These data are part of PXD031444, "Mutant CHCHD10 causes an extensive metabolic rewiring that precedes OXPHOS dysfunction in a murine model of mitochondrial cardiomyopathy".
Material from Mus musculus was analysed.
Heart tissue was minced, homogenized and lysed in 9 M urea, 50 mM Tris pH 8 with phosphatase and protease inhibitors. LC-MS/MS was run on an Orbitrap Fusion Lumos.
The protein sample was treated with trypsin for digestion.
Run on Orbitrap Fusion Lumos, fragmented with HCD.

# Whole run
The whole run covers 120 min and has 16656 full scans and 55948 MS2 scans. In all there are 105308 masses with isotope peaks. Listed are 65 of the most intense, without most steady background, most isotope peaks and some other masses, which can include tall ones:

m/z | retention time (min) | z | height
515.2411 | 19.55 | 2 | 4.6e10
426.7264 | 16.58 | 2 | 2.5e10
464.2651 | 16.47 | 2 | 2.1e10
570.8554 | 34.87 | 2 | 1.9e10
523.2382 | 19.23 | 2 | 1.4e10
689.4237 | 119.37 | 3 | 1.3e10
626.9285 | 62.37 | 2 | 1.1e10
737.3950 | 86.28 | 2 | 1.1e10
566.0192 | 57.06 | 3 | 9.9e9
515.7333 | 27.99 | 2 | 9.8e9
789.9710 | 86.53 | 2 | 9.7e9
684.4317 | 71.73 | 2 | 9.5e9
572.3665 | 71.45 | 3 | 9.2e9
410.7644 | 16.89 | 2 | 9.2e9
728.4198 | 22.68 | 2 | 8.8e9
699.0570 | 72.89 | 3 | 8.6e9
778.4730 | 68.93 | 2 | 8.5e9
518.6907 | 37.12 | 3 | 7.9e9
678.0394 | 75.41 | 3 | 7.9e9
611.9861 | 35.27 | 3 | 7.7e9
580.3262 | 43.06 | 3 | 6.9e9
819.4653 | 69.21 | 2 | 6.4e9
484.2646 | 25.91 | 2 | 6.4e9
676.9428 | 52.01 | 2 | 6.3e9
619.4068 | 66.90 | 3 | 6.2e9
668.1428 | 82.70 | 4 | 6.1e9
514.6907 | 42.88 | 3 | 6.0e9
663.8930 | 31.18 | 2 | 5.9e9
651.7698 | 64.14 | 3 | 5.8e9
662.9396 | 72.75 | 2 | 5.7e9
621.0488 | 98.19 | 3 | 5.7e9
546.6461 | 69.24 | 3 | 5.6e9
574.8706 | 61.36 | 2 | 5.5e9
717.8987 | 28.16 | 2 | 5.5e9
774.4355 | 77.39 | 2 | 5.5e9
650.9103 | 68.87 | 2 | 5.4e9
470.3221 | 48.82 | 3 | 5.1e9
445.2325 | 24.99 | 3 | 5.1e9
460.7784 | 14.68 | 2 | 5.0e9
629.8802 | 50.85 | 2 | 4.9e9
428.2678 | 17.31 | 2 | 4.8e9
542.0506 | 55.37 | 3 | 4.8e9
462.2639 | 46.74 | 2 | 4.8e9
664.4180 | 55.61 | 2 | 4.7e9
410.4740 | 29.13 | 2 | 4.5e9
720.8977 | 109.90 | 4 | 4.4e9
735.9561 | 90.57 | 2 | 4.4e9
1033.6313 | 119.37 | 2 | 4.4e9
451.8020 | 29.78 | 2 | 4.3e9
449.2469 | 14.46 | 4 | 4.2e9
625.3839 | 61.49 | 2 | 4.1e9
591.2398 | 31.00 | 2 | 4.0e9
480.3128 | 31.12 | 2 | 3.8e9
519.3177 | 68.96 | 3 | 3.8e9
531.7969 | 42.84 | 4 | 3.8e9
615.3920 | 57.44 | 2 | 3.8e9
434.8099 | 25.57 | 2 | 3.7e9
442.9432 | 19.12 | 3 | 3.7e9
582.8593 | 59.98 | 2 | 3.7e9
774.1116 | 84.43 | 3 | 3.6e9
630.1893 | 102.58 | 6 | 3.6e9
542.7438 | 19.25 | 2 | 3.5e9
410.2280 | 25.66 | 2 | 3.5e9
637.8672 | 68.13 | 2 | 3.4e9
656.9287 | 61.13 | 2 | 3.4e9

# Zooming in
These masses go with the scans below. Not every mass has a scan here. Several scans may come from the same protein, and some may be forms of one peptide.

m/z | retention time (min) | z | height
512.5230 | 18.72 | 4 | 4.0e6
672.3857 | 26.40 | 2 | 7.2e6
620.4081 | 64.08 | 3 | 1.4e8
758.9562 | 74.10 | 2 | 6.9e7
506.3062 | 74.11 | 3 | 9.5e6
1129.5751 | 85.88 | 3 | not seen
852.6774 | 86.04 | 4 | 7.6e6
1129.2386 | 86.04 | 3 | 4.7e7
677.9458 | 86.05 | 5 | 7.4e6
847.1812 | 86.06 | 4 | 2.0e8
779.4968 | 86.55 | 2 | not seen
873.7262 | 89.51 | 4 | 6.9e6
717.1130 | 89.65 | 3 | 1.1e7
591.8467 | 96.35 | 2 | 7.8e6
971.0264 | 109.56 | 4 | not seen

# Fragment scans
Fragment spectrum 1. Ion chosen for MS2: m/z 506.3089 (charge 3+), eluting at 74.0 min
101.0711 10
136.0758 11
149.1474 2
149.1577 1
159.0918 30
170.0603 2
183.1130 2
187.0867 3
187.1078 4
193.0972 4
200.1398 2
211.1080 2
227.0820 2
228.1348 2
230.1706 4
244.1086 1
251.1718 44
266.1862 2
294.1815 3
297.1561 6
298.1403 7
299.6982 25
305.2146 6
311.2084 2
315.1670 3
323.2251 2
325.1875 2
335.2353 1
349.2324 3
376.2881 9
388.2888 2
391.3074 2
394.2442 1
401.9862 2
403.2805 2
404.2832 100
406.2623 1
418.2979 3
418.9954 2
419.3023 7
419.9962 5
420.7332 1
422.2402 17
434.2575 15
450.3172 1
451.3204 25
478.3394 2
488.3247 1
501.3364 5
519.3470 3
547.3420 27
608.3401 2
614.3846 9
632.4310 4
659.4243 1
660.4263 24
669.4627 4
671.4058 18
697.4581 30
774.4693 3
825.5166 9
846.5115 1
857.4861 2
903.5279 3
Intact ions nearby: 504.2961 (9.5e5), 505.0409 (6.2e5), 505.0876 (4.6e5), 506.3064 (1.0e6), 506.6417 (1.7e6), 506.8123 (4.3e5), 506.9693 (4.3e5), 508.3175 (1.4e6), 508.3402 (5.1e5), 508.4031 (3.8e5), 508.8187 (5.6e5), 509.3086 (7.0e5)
Sequences that fit:
#1 (+304.21)-ELLWGYK(+304.21) (very high)
Assigned peaks: imm. W 159.0918; b2 547.3420; y1 451.3204; b3 660.4263; y3 671.4058; b1 434.2575; imm. Y 136.0758; y2 614.3846; tag ion 305.2146; a3 632.4310; b5 903.5279; a2 519.3470; y4 857.4861; y4-NH3 2+ 420.7332; a1 406.2623; b4 846.5115

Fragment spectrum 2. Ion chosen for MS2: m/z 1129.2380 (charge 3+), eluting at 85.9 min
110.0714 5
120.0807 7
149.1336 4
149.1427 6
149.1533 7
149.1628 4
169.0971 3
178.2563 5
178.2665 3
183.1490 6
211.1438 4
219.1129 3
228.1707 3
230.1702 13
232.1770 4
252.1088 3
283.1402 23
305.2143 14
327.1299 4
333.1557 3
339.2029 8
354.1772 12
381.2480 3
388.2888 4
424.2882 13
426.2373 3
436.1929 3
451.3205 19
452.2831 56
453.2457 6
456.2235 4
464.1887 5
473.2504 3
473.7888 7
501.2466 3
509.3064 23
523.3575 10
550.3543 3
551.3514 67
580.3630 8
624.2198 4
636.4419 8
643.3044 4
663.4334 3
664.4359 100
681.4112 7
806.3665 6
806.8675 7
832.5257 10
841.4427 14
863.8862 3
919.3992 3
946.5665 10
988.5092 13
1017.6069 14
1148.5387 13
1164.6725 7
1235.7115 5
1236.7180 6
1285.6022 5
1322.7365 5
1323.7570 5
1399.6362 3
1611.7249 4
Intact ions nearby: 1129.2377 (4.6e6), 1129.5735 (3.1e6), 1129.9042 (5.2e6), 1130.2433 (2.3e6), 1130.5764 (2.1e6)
Sequences that fit:
#1 (+304.21)-FVLPANAFASPLQNPDNHC(+57.02)FC(+57.02)TEK(+304.21) (very high)
Assigned peaks: b3 664.4359; b2 551.3514; b1 452.2831; internal PAN 283.1402; y1 451.3205; tag ion 305.2143; y4 841.4427; b7 1017.6069; a1 424.2882; y6 1148.5387; y5 988.5092; internal PANA 354.1772; a2 523.3575; b6 946.5665; b5 832.5257; a3 636.4419; y2 580.3630; internal PLQ 339.2029; b8 1164.6725; y10 2+ M+1 806.8675; imm. F 120.0807; y3 681.4112; y10 2+ 806.3665; internal LP-CO 183.1490; b9 M+1 1236.7180; internal PLQN 453.2457; b9 1235.7115; y7 1285.6022; internal PDNH 464.1887; imm. H 110.0714; b10 1322.7365; y10 1611.7249; y7 2+ 643.3044; internal LP 211.1438; internal PDNHC(+57.02) 624.2198; internal NPD 327.1299; internal VLPA 381.2480; internal NH 252.1088; internal NAF 333.1557; y8 1399.6362; internal PA 169.0971; internal PANAF 501.2466; internal SPLQ 426.2373; internal AF 219.1129

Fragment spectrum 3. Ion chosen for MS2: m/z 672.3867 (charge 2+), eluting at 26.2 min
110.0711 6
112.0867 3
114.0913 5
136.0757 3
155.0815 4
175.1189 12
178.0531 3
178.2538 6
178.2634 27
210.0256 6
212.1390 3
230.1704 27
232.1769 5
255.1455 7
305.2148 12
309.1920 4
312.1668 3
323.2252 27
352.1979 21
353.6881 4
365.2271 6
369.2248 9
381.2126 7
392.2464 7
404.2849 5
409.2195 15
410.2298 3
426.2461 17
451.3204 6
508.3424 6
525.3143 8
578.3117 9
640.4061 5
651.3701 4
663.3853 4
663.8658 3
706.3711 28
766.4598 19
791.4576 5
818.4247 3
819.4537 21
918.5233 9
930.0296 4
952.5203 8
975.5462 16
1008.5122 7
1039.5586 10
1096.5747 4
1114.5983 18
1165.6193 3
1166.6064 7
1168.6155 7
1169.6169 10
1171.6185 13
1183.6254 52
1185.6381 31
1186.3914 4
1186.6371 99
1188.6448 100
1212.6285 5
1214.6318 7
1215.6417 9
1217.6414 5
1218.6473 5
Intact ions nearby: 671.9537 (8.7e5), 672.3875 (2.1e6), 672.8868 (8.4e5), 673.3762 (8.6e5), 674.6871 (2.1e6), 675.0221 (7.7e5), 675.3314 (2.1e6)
Sequences that fit:
#1 (+304.21)-SGQ(+0.98)QIVGPPR (very high)
Assigned peaks: b4 706.3711; b5 819.4537; y3-NH3 352.1979; y7 766.4598; y4 426.2461; b7 975.5462; y4-NH3 409.2195; y1 175.1189; tag ion 305.2148; b6 918.5233; y3 369.2248; b3 578.3117; y9 952.5203; y5 525.3143; b1 392.2464; y2-NH3 255.1455; a5 791.4576; precursor-H2O 2+ 663.3853; imm. R-NH3 112.0867; precursor-NH3 2+ 663.8658

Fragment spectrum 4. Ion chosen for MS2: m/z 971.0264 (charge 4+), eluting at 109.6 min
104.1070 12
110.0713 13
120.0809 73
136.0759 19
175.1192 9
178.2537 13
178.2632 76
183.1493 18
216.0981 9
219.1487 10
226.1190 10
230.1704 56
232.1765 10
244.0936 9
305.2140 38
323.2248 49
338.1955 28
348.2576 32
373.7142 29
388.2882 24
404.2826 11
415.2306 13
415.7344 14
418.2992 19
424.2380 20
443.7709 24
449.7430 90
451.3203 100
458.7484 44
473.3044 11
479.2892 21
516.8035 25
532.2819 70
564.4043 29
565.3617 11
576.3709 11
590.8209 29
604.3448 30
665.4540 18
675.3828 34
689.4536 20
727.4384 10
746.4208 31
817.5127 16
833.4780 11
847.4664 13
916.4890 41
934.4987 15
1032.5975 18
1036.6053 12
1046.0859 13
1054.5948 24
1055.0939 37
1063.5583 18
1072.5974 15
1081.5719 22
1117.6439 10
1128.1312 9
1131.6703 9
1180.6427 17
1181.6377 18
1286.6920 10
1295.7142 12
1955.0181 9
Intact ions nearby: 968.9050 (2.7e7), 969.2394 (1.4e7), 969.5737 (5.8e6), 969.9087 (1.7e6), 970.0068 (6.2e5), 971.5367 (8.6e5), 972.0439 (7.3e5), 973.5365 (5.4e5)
Sequences that fit:
#1 (+304.21)-PAMAATSFVLMTTFPNK(+304.21)ELADENQTLK(+304.21) (high)
Assigned peaks: y1 451.3203; imm. F 120.0809; b7-H2O 916.4890; tag ion 305.2140; y13 2+ M+1 1055.0939; b4 675.3828; b5 746.4208; b3 604.3448; y2 564.4043; y13 2+ 1054.5948; b8 1081.5719; y3 665.4540; b8-H2O 1063.5583; b9 M+1 1181.6377; b9 1180.6427; b7 934.4987; b6 847.4664; y13-NH3 2+ 1046.0859; y6 1036.6053; b2 473.3044; y14 2+ 1128.1312

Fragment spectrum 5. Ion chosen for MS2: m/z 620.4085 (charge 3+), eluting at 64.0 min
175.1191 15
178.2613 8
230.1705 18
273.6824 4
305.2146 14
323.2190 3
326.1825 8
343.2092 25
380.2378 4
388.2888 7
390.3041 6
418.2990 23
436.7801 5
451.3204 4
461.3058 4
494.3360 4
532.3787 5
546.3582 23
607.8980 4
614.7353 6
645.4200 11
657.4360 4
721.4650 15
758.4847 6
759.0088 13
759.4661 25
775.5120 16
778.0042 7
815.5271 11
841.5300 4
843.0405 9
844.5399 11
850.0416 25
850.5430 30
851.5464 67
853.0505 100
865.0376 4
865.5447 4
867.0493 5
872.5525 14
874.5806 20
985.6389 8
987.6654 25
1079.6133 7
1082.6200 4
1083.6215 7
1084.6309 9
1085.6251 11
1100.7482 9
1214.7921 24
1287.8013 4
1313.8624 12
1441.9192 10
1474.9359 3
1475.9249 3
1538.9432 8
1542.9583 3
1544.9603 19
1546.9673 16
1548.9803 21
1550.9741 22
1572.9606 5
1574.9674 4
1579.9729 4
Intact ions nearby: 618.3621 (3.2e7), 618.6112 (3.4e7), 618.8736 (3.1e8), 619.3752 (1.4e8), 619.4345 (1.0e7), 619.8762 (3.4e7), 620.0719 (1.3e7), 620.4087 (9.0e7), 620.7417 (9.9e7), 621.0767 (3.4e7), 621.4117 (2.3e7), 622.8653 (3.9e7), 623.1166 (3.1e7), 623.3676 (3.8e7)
Sequences that fit:
#1 (+304.21)-LQVNILVK(+304.21)PAR (very high)
Assigned peaks: y6 987.6654; b4 759.4661; y3 343.2092; y8 1214.7921; b1 418.2990; b2 546.3582; y5 874.5806; y4 775.5120; y1 175.1191; y10 2+ 721.4650; tag ion 305.2146; b5 872.5525; b8 2+ 759.0088; y9 1313.8624; b3 645.4200; y10 1441.9192; y7 1100.7482; b6 985.6389; y3-NH3 326.1825; y4-NH3 758.4847; precursor-NH3 3+ 614.7353; a1 390.3041; internal VK(+304.21) 532.3787; y6 2+ 494.3360; y9 2+ 657.4360; y8 2+ 607.8980

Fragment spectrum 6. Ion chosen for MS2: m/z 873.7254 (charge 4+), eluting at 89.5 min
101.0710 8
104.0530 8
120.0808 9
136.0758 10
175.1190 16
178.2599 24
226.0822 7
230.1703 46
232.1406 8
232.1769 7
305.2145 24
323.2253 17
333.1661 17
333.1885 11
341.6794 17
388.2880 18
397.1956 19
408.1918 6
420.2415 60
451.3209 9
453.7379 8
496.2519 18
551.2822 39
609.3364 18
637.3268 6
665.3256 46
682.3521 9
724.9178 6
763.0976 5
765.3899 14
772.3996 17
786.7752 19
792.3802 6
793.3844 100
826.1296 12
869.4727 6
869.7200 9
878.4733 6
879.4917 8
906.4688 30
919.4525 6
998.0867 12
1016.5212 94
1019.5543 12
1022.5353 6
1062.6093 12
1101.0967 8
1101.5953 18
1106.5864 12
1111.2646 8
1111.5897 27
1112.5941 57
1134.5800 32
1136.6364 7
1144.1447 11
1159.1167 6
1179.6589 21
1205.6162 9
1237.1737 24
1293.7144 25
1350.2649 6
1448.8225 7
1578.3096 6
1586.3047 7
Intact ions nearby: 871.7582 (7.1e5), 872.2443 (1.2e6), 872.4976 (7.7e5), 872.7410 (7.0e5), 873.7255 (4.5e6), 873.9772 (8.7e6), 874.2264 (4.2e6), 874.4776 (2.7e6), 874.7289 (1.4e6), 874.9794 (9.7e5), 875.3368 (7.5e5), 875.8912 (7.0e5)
Sequences that fit:
#1 (+304.21)-DMNQILDAYENK(+304.21)K(+304.21)PFYLYTGR (very high)
Assigned peaks: b4 793.3844; y8 1016.5212; b1 420.2415; b3 665.3256; b2 551.2822; b7 1134.5800; b5 906.4688; y16 2+ 1293.7144; y15 2+ 1237.1737; tag ion 305.2145; y14 2+ 1179.6589; y14 3+ 786.7752; y4 496.2519; y5 609.3364; y6 772.3996; y1 175.1190; a4 765.3899; b13 3+ 826.1296; y11 2+ 998.0867; b20 3+ 1106.5864; b6 1019.5543; y12 2+ 1062.6093; y13 2+ 1144.1447; y3 333.1885; imm. Y 136.0758; b8 1205.6162; precursor-NH3 4+ M+1 869.7200; imm. F 120.0808; imm. Q 101.0710; imm. M 104.0530; y2 232.1406; y9 1448.8225; y9 2+ 724.9178; b12 2+ 1022.5353; a5 878.4733; precursor-NH3 4+ 869.4727; internal PFY 408.1918; y17 2+ 1350.2649; a3 637.3268; y13 3+ 763.0976

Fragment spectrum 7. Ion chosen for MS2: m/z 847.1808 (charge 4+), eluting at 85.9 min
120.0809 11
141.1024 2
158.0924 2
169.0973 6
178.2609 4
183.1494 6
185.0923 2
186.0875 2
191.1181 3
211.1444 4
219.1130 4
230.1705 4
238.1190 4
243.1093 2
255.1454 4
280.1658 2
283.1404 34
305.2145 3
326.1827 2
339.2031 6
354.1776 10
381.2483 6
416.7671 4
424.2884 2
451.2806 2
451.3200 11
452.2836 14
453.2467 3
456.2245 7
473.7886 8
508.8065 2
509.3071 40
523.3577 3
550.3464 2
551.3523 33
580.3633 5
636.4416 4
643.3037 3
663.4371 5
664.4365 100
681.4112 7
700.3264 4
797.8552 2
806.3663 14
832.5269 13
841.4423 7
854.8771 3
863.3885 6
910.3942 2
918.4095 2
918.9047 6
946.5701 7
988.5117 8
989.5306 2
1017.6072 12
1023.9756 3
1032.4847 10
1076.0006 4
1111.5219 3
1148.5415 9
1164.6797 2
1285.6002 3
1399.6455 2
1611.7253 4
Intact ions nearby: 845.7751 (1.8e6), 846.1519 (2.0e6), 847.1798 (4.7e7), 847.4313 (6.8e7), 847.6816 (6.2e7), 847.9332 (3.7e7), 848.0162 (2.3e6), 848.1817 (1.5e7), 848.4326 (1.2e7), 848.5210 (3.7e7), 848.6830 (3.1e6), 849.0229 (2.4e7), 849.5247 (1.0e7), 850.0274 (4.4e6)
The same neutral mass as scan 2, at another charge and at about the same time. Recurring here: scan 2's y4, y5, y6, y7, y7 2+, y8, y10 and y10 2+.
Sequences that fit:
#1 (+304.21)-FVLPANAFASPLQNPDNHC(+57.02)FC(+57.02)TEK(+304.21) (very high)
Assigned peaks: b3 664.4365; internal PAN 283.1404; b2 551.3523; y10 2+ 806.3663; b1 452.2836; b5 832.5269; b7 1017.6072; imm. F 120.0809; y1 451.3200; y14 2+ 1032.4847; internal PANA 354.1776; y6 1148.5415; y5 988.5117; y4 841.4423; y3 681.4112; b6 946.5701; internal PLQ 339.2031; y11 2+ 863.3885; internal PA 169.0973; internal VLPA 381.2483; y12-NH3 2+ 918.9047; internal LP-CO 183.1494; y2 580.3633; y15 2+ 1076.0006; internal LP 211.1444; y10 1611.7253; internal AF 219.1130; a3 636.4416; y8 2+ 700.3264; internal PLQN 453.2467; y7 1285.6002; internal AF-CO 191.1181; y11-NH3 2+ 854.8771; y16 2+ 1111.5219; y14-NH3 2+ 1023.9756; tag ion 305.2145; y7 2+ 643.3037; a2 523.3577; internal AN 186.0875; y8 1399.6455; a1 424.2884; internal PA-CO 141.1024; internal QN 243.1093; y10-NH3 2+ 797.8552; b8 1164.6797; y12-H2O 2+ 918.4095; internal AN-CO 158.0924; internal SP 185.0923

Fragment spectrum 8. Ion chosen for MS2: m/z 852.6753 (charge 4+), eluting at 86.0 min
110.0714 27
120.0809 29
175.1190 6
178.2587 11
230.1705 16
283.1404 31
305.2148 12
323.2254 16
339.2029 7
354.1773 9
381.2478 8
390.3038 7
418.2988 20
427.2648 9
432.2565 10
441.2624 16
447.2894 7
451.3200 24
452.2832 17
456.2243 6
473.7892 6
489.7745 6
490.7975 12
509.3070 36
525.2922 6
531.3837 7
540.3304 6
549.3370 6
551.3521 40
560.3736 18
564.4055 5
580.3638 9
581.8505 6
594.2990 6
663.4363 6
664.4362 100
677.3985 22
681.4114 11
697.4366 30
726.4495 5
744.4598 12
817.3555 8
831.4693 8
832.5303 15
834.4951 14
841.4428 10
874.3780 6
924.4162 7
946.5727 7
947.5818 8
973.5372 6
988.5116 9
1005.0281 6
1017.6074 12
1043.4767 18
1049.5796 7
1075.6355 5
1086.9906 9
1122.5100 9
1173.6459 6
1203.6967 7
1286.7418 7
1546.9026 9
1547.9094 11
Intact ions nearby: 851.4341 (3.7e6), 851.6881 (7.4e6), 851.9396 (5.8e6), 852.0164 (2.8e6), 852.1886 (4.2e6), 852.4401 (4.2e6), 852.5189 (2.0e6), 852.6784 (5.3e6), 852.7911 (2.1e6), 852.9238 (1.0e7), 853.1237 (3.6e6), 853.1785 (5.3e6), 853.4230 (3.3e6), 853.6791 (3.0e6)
Against scan 7, the neutral mass is about 21.98 Da heavier. The peaks in common include that scan's b5, b6, b7, y1, y2, y3, y4 and y5. Shifted by that mass, divided by the ion's charge: scan 7's y10 2+ to 817.3555, y11 2+ to 874.3780, y14 2+ to 1043.4767, y15 2+ to 1086.9906, y16 2+ to 1122.5100.
Sequences that fit:
#1 (+304.21)-FVLPANAFASPLQNPDNHC(+57.02)FC(+57.02)TEK(+304.21), carrying a sodium ion in place of a proton (+21.982 Da) at an undetermined site (high)
Assigned peaks: b3 664.4362; b2 551.3521; internal PAN 283.1404; imm. F 120.0809; imm. H 110.0714; y1 451.3200; y14 2+ 1043.4767; b1 452.2832; b5 832.5303; tag ion 305.2148; b7 1017.6074; y3 681.4114; y4 841.4428; internal PANA 354.1773; y16 2+ 1122.5100; y5 988.5116; y15 2+ 1086.9906; y2 580.3638; y10 2+ 817.3555; b6 M+1 947.5818; internal VLPA 381.2478; b6 946.5727; internal PLQ 339.2029; y11 2+ 874.3780

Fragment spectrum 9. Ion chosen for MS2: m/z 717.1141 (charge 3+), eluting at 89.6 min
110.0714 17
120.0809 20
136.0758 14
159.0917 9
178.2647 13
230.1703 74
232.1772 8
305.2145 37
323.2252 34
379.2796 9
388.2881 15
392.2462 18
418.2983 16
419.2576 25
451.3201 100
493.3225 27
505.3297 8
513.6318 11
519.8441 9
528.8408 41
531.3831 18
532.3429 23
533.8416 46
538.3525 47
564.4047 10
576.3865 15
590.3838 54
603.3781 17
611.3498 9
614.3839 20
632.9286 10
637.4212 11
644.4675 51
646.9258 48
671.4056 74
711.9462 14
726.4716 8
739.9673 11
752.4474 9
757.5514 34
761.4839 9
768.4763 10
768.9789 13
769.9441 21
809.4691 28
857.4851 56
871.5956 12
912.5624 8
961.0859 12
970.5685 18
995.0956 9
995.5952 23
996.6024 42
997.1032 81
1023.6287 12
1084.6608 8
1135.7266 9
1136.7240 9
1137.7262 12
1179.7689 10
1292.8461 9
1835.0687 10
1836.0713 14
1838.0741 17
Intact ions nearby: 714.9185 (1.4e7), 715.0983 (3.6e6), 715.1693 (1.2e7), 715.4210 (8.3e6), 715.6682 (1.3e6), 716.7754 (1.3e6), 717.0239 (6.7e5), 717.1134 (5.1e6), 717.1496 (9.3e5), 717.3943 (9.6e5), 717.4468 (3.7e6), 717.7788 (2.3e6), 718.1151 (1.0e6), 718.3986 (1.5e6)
Against scan 1, the neutral mass is about 632.42 Da heavier. The peaks in common include scan 1's y1, y2, y3 and y4. Moved by the same mass: that scan's b2 to 1179.7689 (b5 here), b3 to 1292.8461 (b6 here).
Sequences that fit:
#1 (+304.21)-SLK(+304.21)ELLWGYK(+304.21) (very high)
Assigned peaks: y1 451.3201; y3 671.4056; y4 857.4851; b5 2+ 590.3838; b6 2+ 646.9258; b4 2+ 533.8416; tag ion 305.2145; y2 614.3839; b1 392.2462; y5 970.5685; imm. Y 136.0758; b8 2+ M+1 768.9789; b7 2+ 739.9673; b8 2+ 768.4763; b5 1179.7689; b6 1292.8461; imm. W 159.0917; b2 505.3297
Probably mixed in: (+304.21)-LLLINNAATLGDVSK(+304.21), 3+, precursor 717.44. Ions: b2 531.3831; y2 538.3525; y3 637.4212; b3 644.4675; y4 752.4474; b4 757.5514; y5 809.4691; b5 871.5956

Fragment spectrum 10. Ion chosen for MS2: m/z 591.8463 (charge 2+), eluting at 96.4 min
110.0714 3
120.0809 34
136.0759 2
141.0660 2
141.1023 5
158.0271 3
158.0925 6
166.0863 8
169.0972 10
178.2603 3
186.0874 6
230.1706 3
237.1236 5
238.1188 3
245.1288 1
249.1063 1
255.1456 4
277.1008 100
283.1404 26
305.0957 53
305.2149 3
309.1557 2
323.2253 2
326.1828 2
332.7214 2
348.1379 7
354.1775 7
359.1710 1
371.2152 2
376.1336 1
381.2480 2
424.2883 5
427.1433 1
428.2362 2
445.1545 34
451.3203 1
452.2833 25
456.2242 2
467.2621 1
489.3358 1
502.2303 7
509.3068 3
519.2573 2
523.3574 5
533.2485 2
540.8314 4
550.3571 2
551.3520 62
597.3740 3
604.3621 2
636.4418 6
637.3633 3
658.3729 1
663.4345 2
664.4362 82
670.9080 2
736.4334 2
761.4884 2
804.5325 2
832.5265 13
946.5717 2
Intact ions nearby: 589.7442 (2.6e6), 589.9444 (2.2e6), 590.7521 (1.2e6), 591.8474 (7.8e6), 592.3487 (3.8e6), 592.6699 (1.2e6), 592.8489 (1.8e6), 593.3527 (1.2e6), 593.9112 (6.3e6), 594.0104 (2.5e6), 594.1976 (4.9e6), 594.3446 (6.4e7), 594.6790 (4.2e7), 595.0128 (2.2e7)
Against scan 2, the neutral mass is about 2203.01 Da lighter. Recurring here: scan 2's b1, b2, b3, b5 and b6.
Sequences that fit:
#1 (+304.21)-FVLPANAF (very high)
Assigned peaks: b3 664.4362; b2 551.3520; imm. F 120.0809; internal PAN 283.1404; b1 452.2833; b5 832.5265; internal PA 169.0972; y1 166.0863; y5-NH3 502.2303; internal PANA 354.1775; a3 636.4418; internal AN-CO 158.0925; internal AN 186.0874; internal PA-CO 141.1023; a2 523.3574; a1 424.2883; y2 237.1236; tag ion 305.2149; internal VLPA 381.2480; b6 946.5717; y5 519.2573; a5 804.5325; b4 761.4884

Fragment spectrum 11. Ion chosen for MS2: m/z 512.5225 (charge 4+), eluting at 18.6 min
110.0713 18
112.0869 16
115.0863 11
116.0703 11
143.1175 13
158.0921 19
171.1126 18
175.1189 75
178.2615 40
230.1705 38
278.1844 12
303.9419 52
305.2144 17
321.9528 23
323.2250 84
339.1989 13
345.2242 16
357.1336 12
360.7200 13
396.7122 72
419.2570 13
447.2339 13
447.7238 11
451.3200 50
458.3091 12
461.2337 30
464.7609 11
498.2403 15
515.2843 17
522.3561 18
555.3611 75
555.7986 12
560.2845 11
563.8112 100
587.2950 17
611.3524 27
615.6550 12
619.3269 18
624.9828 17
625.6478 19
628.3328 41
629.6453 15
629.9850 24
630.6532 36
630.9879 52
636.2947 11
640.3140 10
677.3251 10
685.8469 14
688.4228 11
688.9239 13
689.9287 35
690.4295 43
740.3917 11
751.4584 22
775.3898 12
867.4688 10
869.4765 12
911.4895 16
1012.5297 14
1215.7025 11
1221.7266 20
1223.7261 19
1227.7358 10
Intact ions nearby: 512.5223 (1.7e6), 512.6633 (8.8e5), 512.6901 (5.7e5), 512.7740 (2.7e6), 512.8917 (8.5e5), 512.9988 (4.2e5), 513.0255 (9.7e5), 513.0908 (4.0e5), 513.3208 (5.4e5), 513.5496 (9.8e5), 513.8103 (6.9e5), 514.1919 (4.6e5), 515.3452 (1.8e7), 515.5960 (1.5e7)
Sequences that fit:
#1 (+304.21)-TRDDEPTC(+57.02)GRPLGIR (very high)
Assigned peaks: y10 2+ 563.8112; y1 175.1189; y5 555.3611; b4 2+ 396.7122; y11 2+ 628.3328; b5 2+ 461.2337; y7-NH3 751.4584; y1-NH3 158.0921; y11-H2O 2+ 619.3269; internal LG 171.1126; y9 2+ 515.2843; b13 3+ 587.2950; tag ion 305.2144; imm. R-NH3 112.0869; y8-NH3 911.4895; y3 345.2242; b10 3+ 498.2403; y12 2+ 685.8469; y9-NH3 1012.5297; b3 2+ 339.1989; internal LG-CO 143.1175; y5 2+ 278.1844; b4-NH3 775.3898; y4 458.3091; b7 2+ 560.2845; y8 2+ 464.7609

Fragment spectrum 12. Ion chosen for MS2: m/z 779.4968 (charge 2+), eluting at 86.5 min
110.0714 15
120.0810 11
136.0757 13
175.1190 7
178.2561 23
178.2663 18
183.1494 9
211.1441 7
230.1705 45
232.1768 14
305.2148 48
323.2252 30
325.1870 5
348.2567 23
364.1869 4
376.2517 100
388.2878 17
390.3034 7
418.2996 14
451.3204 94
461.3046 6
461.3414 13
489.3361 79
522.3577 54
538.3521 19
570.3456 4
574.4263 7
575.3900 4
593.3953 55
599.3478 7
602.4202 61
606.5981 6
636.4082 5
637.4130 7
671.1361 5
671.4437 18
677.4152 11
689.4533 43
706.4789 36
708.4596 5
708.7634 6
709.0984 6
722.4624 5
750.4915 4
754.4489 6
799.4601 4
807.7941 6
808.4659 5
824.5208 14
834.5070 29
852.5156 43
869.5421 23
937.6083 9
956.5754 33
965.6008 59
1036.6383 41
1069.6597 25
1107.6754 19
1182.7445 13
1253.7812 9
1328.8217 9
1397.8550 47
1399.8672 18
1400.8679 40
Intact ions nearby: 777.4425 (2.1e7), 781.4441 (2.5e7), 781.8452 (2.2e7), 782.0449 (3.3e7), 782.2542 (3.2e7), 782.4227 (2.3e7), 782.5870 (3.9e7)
Sequences that fit:
#1 (+304.21)-AILSYLAAK(+304.21) (very high)
Assigned peaks: b1 376.2517; y1 451.3204; b2 489.3361; b3 602.4202; b6 965.6008; y3 593.3953; y2 522.3577; tag ion 305.2148; b4 689.4533; b5 852.5156; b7 1036.6383; y4 706.4789; y6 956.5754; b5-H2O 834.5070; y7 1069.6597; a1 348.2567; y5 869.5421; b8 1107.6754; b4-H2O 671.4437; a5 824.5208; imm. Y 136.0757; a2 461.3414; y8 1182.7445; a6 937.6083; a3 574.4263; internal LSY 364.1869

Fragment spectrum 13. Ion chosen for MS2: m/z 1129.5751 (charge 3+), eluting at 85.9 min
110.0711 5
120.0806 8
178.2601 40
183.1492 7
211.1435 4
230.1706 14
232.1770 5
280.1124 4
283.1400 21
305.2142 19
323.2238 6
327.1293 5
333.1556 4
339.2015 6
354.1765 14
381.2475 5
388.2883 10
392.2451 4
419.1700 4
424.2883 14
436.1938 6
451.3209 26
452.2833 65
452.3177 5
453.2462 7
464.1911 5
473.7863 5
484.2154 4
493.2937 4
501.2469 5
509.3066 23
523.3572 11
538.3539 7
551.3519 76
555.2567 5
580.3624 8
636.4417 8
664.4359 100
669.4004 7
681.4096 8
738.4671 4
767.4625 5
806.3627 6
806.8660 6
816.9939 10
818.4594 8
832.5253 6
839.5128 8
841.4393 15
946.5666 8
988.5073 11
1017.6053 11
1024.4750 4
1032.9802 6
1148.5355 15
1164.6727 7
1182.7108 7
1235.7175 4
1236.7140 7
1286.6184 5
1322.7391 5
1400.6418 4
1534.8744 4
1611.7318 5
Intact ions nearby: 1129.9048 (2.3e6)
Sequences that fit:
#1 (+304.21)-FVLPANAFASPLQNPDNHC(+57.02)FC(+57.02)TEK(+304.21) with an M+1 precursor (high)
#2 (+304.21)-FVLPANAFASPLQN(+0.98)PDNHC(+57.02)FC(+57.02)TEK(+304.21) (very low)
Assigned peaks, taking the likeliest candidate: b3 664.4359; b2 551.3519; b1 452.2833; y1 451.3209; internal PAN 283.1400; tag ion 305.2142; y4 841.4393; y6 1148.5355; internal PANA 354.1765; a1 424.2883; b7 1017.6053; a2 523.3572; y5 988.5073; y3 681.4096; a3 636.4417; b6 946.5666; imm. F 120.0806; y2 580.3624; internal LP-CO 183.1492; internal PLQN 453.2462; b8 1164.6727; b9 M+1 1236.7140; b5 832.5253; y10 2+ M+1 806.8660; internal PLQ 339.2015; y10 2+ 806.3627; imm. H 110.0711; y10 1611.7318; internal VLPA 381.2475; internal PANAF 501.2469; internal PDNH 464.1911; internal NPD 327.1293; b10 1322.7391; b9 1235.7175; internal LP 211.1435; internal NAF 333.1556

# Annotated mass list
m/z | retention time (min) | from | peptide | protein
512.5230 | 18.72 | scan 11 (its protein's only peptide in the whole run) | (+304.21)-TRDDEPTC(+57.02)GRPLGIR | Apmap (rests on one peptide)
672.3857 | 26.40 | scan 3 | (+304.21)-SGQ(+0.98)QIVGPPR | Nsfl1c
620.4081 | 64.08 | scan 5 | (+304.21)-LQVNILVK(+304.21)PAR | Cd36
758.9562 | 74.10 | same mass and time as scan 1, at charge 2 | (+304.21)-ELLWGYK(+304.21) | Cd36 (or a close relative)
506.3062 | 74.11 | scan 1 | (+304.21)-ELLWGYK(+304.21) | Cd36 (or a close relative)
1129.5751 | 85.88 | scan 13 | (+304.21)-FVLPANAFASPLQNPDNHC(+57.02)FC(+57.02)TEK(+304.21) with an M+1 precursor | Cd36
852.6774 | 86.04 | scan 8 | (+304.21)-FVLPANAFASPLQNPDNHC(+57.02)FC(+57.02)TEK(+304.21) and a sodium ion in place of a proton (+21.982 Da), position not fixed by the fragments | Cd36
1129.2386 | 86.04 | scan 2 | (+304.21)-FVLPANAFASPLQNPDNHC(+57.02)FC(+57.02)TEK(+304.21) | Cd36
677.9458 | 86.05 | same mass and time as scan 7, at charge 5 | (+304.21)-FVLPANAFASPLQNPDNHC(+57.02)FC(+57.02)TEK(+304.21) | Cd36
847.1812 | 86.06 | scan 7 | (+304.21)-FVLPANAFASPLQNPDNHC(+57.02)FC(+57.02)TEK(+304.21) | Cd36
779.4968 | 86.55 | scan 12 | (+304.21)-AILSYLAAK(+304.21) | Gsta4
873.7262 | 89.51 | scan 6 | (+304.21)-DMNQILDAYENK(+304.21)K(+304.21)PFYLYTGR | Wars1
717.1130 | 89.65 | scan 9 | (+304.21)-SLK(+304.21)ELLWGYK(+304.21) | Cd36
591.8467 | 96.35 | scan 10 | (+304.21)-FVLPANAF | Cd36
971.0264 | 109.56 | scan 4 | (+304.21)-PAMAATSFVLMTTFPNK(+304.21)ELADENQTLK(+304.21) | Nsfl1c

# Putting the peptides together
- Scans 1, 2, 5, 7, 8, 9, 10 and 13: 5 peptides of Platelet glycoprotein 4 (Cd36, Q08857). These scans cover residues 174-183, 293-316 and 387-397 of its 472 residues. 1 of the peptides could also come from a close relative.
- Scans 3 and 4: 2 peptides of NSFL1 cofactor p47 (Nsfl1c, Q9CZ44). These scans cover residues 102-111 and 330-356 of its 370 residues.